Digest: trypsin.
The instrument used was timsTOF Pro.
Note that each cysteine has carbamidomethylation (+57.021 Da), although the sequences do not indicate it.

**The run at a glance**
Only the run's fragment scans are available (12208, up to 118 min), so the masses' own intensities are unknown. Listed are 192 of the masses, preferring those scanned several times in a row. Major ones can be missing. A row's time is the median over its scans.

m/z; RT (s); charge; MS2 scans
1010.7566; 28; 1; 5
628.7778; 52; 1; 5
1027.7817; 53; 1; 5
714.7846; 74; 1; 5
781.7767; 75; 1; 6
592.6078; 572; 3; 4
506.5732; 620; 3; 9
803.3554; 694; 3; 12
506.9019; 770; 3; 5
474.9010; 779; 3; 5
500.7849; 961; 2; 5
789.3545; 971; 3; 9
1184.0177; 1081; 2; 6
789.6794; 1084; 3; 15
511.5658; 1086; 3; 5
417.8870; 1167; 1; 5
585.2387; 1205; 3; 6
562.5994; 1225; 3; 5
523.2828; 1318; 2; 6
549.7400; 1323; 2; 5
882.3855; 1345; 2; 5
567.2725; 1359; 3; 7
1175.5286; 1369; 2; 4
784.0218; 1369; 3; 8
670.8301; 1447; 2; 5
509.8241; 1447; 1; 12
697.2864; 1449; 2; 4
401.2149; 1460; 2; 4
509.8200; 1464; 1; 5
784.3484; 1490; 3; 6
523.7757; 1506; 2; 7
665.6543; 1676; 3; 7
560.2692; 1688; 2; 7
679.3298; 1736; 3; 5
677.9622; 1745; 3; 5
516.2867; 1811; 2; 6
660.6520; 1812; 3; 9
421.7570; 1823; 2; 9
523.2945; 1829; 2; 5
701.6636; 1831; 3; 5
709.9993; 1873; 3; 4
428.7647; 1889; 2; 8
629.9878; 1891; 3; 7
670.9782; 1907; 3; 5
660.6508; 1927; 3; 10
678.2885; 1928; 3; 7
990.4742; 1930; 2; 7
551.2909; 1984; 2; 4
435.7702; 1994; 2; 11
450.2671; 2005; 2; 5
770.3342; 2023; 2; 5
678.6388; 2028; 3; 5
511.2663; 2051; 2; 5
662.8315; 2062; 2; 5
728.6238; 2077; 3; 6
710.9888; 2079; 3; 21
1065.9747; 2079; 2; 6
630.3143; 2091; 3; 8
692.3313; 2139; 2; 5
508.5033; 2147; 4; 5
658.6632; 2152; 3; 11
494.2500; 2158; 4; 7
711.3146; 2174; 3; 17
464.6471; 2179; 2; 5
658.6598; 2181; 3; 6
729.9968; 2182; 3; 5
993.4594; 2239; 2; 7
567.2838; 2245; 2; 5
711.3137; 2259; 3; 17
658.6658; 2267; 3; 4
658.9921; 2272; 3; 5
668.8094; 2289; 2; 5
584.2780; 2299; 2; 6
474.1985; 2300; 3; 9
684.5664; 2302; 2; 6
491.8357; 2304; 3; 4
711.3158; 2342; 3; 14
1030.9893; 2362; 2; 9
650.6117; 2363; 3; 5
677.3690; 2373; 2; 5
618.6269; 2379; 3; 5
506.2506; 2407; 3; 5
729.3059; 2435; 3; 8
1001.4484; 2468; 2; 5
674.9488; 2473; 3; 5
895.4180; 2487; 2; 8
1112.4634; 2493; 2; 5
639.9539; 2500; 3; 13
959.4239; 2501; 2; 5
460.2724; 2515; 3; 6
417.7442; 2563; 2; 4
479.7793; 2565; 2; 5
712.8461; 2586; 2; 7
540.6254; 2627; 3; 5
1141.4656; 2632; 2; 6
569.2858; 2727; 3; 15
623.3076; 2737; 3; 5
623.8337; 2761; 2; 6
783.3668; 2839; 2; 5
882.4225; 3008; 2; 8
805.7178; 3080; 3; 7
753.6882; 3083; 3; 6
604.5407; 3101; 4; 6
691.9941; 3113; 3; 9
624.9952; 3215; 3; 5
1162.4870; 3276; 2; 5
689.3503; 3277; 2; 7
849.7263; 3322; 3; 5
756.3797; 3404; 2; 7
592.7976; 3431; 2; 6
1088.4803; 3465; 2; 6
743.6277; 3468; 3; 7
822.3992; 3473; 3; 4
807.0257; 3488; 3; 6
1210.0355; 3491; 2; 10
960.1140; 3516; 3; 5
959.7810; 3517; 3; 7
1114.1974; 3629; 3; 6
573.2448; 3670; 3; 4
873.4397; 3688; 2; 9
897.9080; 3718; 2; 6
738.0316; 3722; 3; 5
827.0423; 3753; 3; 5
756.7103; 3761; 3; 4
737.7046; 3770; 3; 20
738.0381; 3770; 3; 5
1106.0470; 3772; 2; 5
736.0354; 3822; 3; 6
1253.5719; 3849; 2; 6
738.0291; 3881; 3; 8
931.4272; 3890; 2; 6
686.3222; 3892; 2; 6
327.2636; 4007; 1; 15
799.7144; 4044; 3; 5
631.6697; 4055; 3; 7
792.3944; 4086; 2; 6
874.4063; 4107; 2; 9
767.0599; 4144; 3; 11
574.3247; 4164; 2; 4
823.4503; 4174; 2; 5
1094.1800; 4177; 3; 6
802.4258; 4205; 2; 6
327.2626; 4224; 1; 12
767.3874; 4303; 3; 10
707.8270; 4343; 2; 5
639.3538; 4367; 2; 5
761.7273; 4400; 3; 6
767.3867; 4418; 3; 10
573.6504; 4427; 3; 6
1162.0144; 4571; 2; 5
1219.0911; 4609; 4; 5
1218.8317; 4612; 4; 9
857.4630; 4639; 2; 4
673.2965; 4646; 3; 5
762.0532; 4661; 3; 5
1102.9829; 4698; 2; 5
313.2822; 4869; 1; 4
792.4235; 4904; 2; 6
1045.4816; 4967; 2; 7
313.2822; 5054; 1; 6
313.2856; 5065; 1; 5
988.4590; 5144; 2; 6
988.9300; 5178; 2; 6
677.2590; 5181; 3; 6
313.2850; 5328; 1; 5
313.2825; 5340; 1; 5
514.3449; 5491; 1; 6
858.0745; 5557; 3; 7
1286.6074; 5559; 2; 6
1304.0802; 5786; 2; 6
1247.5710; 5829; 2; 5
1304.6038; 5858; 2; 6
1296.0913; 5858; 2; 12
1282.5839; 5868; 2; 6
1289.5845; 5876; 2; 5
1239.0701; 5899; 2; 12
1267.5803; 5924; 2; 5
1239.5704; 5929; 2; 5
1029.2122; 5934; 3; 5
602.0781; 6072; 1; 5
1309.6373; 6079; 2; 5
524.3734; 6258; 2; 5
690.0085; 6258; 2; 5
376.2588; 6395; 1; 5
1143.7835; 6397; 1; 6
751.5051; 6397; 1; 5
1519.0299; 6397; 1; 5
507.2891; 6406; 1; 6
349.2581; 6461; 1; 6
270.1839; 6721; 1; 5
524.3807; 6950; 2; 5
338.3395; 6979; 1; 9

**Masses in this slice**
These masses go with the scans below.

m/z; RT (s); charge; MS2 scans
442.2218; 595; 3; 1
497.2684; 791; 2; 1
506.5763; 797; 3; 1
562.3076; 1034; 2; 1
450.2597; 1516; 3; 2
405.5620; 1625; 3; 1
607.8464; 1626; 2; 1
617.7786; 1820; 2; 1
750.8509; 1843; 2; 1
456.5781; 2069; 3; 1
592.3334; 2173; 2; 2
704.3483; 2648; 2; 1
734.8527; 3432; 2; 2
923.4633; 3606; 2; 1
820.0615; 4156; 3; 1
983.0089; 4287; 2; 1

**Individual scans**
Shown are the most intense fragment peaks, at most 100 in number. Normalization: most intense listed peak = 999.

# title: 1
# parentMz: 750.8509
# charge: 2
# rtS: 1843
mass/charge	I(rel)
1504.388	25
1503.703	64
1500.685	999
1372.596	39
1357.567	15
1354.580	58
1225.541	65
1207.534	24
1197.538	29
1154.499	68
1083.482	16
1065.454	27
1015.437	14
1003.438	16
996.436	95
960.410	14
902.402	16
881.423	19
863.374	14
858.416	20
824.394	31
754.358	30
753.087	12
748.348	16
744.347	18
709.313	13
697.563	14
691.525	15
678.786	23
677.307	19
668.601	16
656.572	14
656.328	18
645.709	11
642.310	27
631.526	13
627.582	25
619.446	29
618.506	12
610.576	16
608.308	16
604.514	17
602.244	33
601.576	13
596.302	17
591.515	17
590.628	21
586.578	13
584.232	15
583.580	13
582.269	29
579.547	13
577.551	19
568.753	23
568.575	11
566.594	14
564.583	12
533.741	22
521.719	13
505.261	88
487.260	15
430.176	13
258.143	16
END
Labelled peaks:
505.26  y5
677.31  y7 +GD
748.35  y8 +A
863.37  y9 +D
824.39  b8
881.42  b9 +G
996.44  b10 +D
1083.48  b11 +S
1154.50  b12 +A
1225.54  b13 +A
1354.58  b14 +E
258.14  y2-18
487.26  y5-18
1065.45  b11-18
568.75  b12-18^2
1207.53  b13-18
1500.69  precursor
Top hit: [Gln->pyro-Glu]-QLDAARDAGDSAAEK
Confidence: 0.99

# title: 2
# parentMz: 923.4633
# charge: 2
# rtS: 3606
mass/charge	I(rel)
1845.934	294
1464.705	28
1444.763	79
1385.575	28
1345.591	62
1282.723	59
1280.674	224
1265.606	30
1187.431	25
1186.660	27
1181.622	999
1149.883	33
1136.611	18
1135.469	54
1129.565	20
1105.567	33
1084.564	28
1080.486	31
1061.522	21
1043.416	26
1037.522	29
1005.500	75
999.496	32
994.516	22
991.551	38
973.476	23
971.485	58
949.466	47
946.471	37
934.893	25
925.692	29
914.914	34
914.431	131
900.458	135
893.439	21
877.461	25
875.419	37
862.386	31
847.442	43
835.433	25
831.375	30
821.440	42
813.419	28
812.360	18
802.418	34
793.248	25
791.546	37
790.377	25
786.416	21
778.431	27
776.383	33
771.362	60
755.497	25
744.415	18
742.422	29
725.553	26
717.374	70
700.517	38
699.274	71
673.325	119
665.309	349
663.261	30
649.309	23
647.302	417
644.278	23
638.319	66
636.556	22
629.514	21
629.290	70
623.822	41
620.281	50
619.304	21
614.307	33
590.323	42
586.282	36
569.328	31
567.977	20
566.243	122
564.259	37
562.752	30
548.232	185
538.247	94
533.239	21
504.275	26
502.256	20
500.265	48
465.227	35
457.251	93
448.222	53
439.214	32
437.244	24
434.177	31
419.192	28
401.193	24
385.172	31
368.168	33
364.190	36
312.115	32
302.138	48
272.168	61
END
Labelled peaks:
272.17  y2 +PR
457.25  y4 +GQ
673.33  y6 +SE
786.42  y7 +L
900.46  y8 +N
971.49  y9 +A
1084.56  y10 +L
1181.62  y11 +P
1280.67  y12 +V
302.14  b3 +TAE
566.24  b5 +TY
665.31  b6 +V
946.47  b9 +PLA
385.17  b4-18
548.23  b5-18
647.30  b6-18
538.25  a5
1845.93  precursor
Top hit: TAETYVPLANLSEGQPR
Confidence: 0.99

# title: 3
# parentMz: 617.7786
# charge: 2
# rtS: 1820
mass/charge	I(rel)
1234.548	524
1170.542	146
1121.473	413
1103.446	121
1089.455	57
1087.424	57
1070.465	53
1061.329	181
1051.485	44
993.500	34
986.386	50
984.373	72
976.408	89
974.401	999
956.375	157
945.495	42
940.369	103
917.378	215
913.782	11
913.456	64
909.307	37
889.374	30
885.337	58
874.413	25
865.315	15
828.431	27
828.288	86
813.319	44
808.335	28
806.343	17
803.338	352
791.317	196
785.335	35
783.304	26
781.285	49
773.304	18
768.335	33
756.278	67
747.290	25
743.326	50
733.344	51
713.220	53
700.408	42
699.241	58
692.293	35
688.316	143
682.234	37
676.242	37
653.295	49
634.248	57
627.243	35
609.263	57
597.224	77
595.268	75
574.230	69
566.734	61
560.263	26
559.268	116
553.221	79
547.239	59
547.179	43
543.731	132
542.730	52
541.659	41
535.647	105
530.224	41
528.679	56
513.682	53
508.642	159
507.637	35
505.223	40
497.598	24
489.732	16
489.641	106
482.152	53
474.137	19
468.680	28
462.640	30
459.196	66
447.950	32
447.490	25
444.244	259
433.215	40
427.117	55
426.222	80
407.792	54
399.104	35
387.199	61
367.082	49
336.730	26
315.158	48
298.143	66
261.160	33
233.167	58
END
Labelled peaks:
444.24  y4
559.27  y5 +D
688.32  y6 +E
803.34  y7 +D
917.38  y8 +N
459.20  y8^2
974.40  y9 +G
1121.47  y10 +F
261.16  b2 +LF
791.32  b7
785.34  y7-18
1103.45  y10-18
530.22  b5-17
773.30  b7-18
233.17  a2
609.26  precursor-17^2
1234.55  precursor
Top hit: LFGNDEDPAEK
Confidence: 0.99

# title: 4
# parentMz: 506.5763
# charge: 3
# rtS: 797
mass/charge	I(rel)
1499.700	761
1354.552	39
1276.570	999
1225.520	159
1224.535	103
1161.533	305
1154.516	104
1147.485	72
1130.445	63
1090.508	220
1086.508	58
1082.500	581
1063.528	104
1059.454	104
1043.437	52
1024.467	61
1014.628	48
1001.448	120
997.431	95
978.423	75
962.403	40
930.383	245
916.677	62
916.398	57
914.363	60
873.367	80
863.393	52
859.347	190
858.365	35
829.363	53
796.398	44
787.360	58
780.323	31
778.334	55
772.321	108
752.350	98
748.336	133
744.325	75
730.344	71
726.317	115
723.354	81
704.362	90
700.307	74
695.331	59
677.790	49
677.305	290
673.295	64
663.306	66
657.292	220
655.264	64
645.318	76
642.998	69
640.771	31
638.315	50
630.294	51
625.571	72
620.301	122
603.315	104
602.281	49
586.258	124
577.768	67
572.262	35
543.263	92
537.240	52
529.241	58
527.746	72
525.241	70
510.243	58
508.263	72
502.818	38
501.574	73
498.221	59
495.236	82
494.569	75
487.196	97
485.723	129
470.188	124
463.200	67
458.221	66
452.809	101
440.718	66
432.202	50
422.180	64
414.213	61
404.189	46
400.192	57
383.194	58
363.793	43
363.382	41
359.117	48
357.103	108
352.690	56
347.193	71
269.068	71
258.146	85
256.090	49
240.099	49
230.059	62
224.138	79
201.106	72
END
Labelled peaks:
347.19  y3 +AEK
677.31  y7
748.34  y8 +A
510.24  y10^2 +RD
1090.51  y11 +A
1161.53  y12 +A
1276.57  y13 +D
695.33  y14^2 +L
258.15  y2-18
201.11  y4-17^2
602.28  y6-18
730.34  y8-18
1001.45  y10-18
537.24  y11-17^2
572.26  y12-18^2
224.14  b2-18
638.32  b6-17
440.72  b9-18^2
498.22  b10-18^2
1082.50  b11-18
1154.52  b12-17
577.77  b12-17^2
1225.52  b13-17
677.79  b14-17^2
359.12  internal DAGD
400.19  internal RDAG
Top hit: QLDAARDAGDSAAEK
Confidence: 0.99

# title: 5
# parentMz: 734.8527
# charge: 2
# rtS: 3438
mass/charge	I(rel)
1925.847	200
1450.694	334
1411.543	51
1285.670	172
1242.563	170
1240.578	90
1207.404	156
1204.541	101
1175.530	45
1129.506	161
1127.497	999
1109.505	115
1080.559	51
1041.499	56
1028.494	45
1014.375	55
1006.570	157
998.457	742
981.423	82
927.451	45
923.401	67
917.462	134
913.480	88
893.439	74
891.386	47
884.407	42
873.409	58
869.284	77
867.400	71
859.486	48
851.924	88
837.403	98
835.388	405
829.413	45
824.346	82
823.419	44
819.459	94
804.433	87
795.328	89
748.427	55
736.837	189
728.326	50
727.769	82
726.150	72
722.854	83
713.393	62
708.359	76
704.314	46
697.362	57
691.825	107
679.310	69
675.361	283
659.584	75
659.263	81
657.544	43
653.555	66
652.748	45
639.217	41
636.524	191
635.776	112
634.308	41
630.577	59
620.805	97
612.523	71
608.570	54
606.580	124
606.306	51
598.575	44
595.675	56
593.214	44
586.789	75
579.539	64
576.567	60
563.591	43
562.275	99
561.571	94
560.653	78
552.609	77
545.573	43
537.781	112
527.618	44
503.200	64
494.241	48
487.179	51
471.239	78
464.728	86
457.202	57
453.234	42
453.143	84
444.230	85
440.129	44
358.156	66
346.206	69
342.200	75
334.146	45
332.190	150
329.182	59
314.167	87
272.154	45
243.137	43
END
Labelled peaks:
332.19  y3 +GQK
562.28  y5 +TE
675.36  y6 +L
835.39  y7 +C
998.46  y8 +Y
1127.50  y9 +E
1240.58  y10 +I
620.81  y10^2
342.20  b3 +DLI
471.24  b4 +E
634.31  b5 +Y
329.18  y6-18^2
981.42  y8-17
1109.51  y9-18
453.23  b4-18
606.31  a5
453.14  internal EYC
Top hit: DLIEYCLTEGQK
Confidence: 0.99

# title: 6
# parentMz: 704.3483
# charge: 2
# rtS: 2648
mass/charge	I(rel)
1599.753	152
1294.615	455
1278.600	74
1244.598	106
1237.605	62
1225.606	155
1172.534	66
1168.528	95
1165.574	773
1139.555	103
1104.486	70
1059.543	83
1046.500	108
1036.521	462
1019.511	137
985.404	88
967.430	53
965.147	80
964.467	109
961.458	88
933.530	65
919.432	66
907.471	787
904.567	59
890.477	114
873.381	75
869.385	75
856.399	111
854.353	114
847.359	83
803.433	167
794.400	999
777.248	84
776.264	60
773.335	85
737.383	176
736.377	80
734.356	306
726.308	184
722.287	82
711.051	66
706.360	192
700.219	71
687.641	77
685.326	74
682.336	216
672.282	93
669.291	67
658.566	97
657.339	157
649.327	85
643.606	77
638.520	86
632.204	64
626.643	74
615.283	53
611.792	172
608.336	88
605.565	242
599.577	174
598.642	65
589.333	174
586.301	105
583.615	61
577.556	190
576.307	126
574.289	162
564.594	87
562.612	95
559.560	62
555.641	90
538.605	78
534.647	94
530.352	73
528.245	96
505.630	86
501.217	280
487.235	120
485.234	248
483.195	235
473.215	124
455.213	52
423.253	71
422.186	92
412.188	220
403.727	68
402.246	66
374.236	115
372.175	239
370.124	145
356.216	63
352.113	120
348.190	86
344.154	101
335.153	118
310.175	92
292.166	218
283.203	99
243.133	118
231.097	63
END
Labelled peaks:
310.18  y2 +YK
423.25  y3 +I
608.34  y5 +NA
737.38  y6 +E
794.40  y7 +G
907.47  y8 +L
1036.52  y9 +E
1165.57  y10 +E
1294.62  y11 +E
243.13  b2 +IE
372.18  b3 +E
501.22  b4 +E
292.17  y2-18
1019.51  y9-17
574.29  y10-18^2
967.43  b9-18
348.19  internal AIY
Top hit: IEEELGENAIYK
Confidence: 0.99

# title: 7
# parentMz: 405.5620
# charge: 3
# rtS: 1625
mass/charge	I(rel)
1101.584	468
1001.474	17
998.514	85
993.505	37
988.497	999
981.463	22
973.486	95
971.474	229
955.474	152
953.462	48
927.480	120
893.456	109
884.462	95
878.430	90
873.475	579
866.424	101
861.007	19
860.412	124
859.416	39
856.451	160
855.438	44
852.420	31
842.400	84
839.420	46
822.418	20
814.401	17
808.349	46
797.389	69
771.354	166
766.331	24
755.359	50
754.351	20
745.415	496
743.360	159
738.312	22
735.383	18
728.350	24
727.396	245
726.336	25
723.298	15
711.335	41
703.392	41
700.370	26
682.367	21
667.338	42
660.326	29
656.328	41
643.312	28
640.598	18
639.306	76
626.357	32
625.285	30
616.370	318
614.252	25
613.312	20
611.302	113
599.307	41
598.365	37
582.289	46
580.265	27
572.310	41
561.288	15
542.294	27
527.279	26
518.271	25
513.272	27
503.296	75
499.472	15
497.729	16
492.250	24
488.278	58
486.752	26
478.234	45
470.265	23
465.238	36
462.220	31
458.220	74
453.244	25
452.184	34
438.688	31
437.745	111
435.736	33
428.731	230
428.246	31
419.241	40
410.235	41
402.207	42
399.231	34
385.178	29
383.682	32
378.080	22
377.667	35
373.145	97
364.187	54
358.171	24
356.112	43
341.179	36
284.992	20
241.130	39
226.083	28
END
Labelled peaks:
503.30  y4
616.37  y5 +L
745.42  y6 +E
873.48  y7 +Q
988.50  y8 +D
1101.58  y9 +L
470.27  b4
599.31  b5 +E
598.37  y5-18
727.40  y6-18
856.45  y7-17
428.25  y7-18^2
428.73  y7-17^2
971.47  y8-17
542.29  y9-18^2
399.23  internal ELR
Top hit: ILDQELREAK
Confidence: 0.99

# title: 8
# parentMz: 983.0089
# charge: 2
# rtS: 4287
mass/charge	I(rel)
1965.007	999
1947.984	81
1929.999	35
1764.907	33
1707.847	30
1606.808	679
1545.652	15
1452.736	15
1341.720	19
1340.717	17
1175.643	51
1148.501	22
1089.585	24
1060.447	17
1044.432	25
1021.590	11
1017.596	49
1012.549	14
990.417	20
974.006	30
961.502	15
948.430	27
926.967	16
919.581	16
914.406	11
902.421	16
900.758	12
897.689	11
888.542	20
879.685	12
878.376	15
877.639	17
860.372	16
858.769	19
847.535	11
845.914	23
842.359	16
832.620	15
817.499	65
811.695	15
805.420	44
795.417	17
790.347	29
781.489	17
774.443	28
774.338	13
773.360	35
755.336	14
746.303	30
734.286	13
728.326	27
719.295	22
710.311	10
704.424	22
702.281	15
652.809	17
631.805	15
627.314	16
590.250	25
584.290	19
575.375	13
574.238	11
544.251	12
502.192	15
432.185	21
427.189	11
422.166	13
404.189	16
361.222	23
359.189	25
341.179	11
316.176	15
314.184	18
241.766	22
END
Labelled peaks:
575.38  y5
704.42  y6 +E
817.50  y7 +I
888.54  y8 +A
1017.60  y9 +E
1175.64  y11 +SA
1452.74  y13 +NY
1606.81  y15 +PG
1707.85  y16 +T
1764.91  y17 +G
359.19  b4
627.31  b7 +PGN
948.43  b10 +YSA
1148.50  b12 +EA
795.42  y15-17^2
845.91  y16-17^2
341.18  b4-18
773.36  b8-17
860.37  b9-17
1060.45  b11-17
974.01  precursor-18^2
1965.01  precursor
422.17  internal GNYS
432.19  internal PGNY
590.25  internal PGNYSA
Top hit: LSGTPGNYSAEAIETITLK
Confidence: 0.99

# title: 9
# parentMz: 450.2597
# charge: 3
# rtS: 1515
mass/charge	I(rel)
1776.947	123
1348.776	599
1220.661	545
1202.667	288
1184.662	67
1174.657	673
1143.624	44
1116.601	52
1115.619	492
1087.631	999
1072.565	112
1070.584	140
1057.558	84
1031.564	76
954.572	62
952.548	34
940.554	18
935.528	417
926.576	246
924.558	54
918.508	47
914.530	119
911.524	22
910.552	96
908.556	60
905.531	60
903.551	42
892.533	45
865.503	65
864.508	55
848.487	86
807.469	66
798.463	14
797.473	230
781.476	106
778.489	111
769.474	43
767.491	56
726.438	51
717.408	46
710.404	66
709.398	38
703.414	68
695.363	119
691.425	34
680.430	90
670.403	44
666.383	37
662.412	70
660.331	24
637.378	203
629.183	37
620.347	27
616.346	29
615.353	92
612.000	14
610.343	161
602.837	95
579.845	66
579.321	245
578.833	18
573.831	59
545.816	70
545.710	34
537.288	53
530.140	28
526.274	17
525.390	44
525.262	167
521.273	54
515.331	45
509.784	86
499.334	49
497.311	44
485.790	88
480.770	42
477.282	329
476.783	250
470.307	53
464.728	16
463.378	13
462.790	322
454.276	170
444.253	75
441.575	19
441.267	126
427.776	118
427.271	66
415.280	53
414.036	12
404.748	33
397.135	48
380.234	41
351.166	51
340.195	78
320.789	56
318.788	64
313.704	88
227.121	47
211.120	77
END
Labelled peaks: no assignments
Top hit: no peptide assigned

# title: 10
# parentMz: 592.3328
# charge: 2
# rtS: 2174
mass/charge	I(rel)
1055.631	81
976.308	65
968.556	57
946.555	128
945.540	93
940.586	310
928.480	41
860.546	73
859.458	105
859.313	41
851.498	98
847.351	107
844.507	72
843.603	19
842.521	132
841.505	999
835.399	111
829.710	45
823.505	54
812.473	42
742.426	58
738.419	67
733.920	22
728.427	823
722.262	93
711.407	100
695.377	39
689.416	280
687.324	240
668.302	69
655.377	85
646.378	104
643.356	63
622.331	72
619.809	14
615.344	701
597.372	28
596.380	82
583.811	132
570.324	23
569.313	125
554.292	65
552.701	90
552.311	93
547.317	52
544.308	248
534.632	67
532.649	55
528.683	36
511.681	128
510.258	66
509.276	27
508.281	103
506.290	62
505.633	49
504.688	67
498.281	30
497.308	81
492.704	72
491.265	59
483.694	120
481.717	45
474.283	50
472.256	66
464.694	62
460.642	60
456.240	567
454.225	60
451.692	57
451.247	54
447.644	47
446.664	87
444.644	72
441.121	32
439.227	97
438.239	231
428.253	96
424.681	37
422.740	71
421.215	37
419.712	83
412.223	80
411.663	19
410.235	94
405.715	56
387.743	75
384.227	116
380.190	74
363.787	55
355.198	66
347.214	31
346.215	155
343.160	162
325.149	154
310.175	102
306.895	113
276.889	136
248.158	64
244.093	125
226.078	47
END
Labelled peaks:
248.16  y2 +TK
544.31  y5 +AQP
615.34  y6 +A
728.43  y7 +L
841.51  y8 +L
940.59  y9 +V
244.09  b2 +EN
343.16  b3 +V
456.24  b4 +L
711.41  b7 +LAA
823.51  y8-18
226.08  b2-18
325.15  b3-18
438.24  b4-18
439.23  b4-17
552.31  b5-17
Top hit: ENVLLAAQPTK
Confidence: 0.99

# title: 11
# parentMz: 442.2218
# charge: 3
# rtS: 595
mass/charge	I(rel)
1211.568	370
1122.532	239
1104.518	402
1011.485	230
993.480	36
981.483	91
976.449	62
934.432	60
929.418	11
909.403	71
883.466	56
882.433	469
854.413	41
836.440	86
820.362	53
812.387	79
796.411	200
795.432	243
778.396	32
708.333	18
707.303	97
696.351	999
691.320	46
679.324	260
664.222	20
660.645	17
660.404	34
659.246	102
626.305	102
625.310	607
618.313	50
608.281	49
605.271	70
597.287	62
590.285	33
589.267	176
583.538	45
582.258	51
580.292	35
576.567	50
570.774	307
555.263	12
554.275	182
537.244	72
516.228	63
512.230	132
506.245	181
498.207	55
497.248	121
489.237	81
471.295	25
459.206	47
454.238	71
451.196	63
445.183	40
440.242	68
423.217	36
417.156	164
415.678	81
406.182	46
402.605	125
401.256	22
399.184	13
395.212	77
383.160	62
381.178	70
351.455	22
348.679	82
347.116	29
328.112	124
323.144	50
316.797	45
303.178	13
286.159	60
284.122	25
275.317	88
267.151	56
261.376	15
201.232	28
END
Labelled peaks:
303.18  y2 +QR
440.24  y3 +H
554.28  y4 +N
625.31  y5 +A
696.35  y6 +A
348.68  y6^2
795.43  y7 +V
1011.49  y9 +ES
506.25  y9^2
570.77  y10^2 +E
1211.57  y11 +A
423.22  y3-17
537.24  y4-17
608.28  y5-17
679.32  y6-17
778.40  y7-17
993.48  y9-18
497.25  y9-18^2
1122.53  y10-18
597.29  y11-18^2
512.23  b5-18
323.14  internal ANH
Top hit: LAEESVAANHQR
Confidence: 0.99

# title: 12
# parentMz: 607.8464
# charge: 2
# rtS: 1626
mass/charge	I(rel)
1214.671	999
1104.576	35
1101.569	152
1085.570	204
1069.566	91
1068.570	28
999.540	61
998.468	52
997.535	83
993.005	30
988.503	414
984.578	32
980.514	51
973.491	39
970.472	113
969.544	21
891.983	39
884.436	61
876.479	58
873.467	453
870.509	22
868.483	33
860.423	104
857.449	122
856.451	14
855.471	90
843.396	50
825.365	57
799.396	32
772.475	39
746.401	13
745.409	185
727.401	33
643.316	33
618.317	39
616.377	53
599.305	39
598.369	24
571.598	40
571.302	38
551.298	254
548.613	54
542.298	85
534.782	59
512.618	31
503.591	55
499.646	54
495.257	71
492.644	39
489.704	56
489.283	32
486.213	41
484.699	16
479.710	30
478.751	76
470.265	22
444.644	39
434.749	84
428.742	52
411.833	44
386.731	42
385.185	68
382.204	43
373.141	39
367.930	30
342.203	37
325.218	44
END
The same neutral mass as scan 7, in a different charge state and at about the same time. Shared peaks include scan 7's b4, b5, y5, y6, y7, y8 and y9.
Labelled peaks:
616.38  y5
745.41  y6 +E
873.47  y7 +Q
988.50  y8 +D
1101.57  y9 +L
551.30  y9^2
342.20  b3 +ILD
470.27  b4 +Q
599.31  b5 +E
868.48  b7 +LR
434.75  b7^2
997.54  b8 +E
1068.57  b9 +A
534.78  b9^2
598.37  y5-18
727.40  y6-18
855.47  y7-18
856.45  y7-17
542.30  y9-18^2
980.51  b8-17
1214.67  precursor
Top hit: ILDQELREAK
Confidence: 0.90

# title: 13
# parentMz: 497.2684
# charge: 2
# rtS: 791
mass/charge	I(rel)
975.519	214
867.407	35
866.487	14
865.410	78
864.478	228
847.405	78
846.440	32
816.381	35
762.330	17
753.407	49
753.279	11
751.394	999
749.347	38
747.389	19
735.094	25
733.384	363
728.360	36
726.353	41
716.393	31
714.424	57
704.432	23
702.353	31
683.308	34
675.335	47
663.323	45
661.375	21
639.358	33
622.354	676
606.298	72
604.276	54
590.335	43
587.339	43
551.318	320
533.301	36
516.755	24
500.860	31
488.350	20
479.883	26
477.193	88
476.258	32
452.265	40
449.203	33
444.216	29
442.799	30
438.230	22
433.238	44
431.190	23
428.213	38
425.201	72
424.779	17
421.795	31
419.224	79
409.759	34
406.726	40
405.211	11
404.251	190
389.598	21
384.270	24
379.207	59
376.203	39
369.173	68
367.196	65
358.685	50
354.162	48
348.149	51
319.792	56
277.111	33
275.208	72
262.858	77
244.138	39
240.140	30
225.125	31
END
Labelled peaks:
275.21  y2 +KK
404.25  y3 +E
551.32  y4 +F
622.35  y5 +A
751.39  y6 +E
376.20  y6^2
864.48  y7 +I
847.41  b7
533.30  y4-18
733.38  y6-18
367.20  y6-18^2
225.13  b2-18
354.16  b3-18
425.20  b4-18
405.21  internal FEK
Top hit: EIEAFEKK
Confidence: 0.99

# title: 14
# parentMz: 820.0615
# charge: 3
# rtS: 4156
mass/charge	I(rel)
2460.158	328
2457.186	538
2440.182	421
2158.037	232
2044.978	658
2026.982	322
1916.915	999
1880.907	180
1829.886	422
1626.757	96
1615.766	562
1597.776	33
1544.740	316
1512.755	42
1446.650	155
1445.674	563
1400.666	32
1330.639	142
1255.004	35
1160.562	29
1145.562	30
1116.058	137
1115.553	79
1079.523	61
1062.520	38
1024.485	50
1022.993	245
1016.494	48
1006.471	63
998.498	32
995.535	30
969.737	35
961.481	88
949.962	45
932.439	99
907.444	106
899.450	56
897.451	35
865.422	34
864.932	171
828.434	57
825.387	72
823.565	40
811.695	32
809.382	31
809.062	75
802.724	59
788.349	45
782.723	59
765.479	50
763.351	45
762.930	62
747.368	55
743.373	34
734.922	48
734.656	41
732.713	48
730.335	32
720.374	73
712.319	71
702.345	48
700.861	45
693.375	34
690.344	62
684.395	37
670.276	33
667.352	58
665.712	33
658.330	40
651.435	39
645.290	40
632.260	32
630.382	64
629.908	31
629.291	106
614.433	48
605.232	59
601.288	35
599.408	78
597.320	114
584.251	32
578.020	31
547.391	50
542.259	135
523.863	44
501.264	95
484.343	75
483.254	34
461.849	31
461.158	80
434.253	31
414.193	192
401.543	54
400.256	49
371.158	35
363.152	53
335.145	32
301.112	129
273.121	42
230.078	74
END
Labelled peaks:
434.25  y4
597.32  y5 +Y
897.45  y7 +HY
1145.56  y9 +TF
1330.64  y11 +GQ
1445.67  y12 +N[Deamidated]
1544.74  y13 +V
1615.77  y14 +A
864.93  y15^2 +L
1829.89  y16 +T
1916.92  y17 +S
2044.98  y18 +Q
1022.99  y18^2
1079.52  y19^2 +L
230.08  b2 +ND
301.11  b3 +A
414.19  b4 +L
542.26  b5 +Q
629.29  b6 +S
730.34  b7 +T
743.37  y6-17
1597.78  y14-18
949.96  y17-18^2
2026.98  y18-18
712.32  b7-18
995.54  b10-18
273.12  a3
601.29  a6
Top hit: NDALQSTLAVN[Deamidated]GQTFHYYSLSK
Confidence: 0.99

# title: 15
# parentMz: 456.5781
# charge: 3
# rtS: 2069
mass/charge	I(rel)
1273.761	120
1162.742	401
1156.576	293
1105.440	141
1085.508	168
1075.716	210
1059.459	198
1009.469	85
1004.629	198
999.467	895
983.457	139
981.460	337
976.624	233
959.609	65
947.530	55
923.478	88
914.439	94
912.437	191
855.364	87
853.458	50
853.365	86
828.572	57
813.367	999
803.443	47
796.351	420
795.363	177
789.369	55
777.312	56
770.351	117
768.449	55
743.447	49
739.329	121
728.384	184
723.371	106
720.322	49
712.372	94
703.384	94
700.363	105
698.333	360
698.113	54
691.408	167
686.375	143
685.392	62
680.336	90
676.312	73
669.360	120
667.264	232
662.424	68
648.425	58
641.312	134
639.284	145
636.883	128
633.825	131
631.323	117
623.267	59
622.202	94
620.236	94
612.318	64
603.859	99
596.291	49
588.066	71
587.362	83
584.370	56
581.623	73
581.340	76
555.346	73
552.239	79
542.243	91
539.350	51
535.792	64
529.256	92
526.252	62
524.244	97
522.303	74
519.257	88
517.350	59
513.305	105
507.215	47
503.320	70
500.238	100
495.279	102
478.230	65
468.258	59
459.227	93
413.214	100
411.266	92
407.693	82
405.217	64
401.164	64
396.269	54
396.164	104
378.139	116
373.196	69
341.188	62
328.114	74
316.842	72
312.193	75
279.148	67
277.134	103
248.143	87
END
Labelled peaks: no assignments
Top hit: unknown

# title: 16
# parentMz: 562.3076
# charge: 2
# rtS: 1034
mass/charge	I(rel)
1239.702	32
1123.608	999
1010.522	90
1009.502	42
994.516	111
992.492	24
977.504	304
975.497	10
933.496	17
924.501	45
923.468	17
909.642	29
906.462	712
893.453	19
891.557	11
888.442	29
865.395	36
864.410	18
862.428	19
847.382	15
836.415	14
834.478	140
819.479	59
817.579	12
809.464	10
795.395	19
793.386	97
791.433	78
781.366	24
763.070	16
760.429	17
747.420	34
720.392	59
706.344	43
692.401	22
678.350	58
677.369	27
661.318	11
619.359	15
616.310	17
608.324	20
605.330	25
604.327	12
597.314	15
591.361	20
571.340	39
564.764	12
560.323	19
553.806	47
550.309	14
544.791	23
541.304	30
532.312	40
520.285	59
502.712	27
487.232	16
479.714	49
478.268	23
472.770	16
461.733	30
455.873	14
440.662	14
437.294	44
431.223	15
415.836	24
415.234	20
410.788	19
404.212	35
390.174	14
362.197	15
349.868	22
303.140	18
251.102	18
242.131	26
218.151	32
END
Labelled peaks:
218.15  y2 +AK
404.21  y4 +AD
604.33  y6 +VT
760.43  y7 +R
1010.52  y9 +SY
520.29  b4
619.36  b5 +V
720.39  b6 +T
791.43  b7 +A
906.46  b8 +D
977.50  b9 +A
888.44  b8-18
591.36  a5
692.40  a6
1123.61  precursor
Top hit: ISYRVTADAK
Confidence: 0.99

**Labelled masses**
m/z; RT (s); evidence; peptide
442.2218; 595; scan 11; LAEESVAANHQR
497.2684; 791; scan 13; EIEAFEKK
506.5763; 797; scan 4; QLDAARDAGDSAAEK
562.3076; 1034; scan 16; ISYRVTADAK
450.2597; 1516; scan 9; no label
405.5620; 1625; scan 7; ILDQELREAK
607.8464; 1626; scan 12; ILDQELREAK
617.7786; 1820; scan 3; LFGNDEDPAEK
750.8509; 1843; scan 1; [Gln->pyro-Glu]-QLDAARDAGDSAAEK
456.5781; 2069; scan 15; no label
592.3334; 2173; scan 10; ENVLLAAQPTK
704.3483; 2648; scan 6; IEEELGENAIYK
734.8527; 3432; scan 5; DLIEYCLTEGQK
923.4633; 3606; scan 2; TAETYVPLANLSEGQPR
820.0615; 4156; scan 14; NDALQSTLAVN[Deamidated]GQTFHYYSLSK
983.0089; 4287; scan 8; LSGTPGNYSAEAIETITLK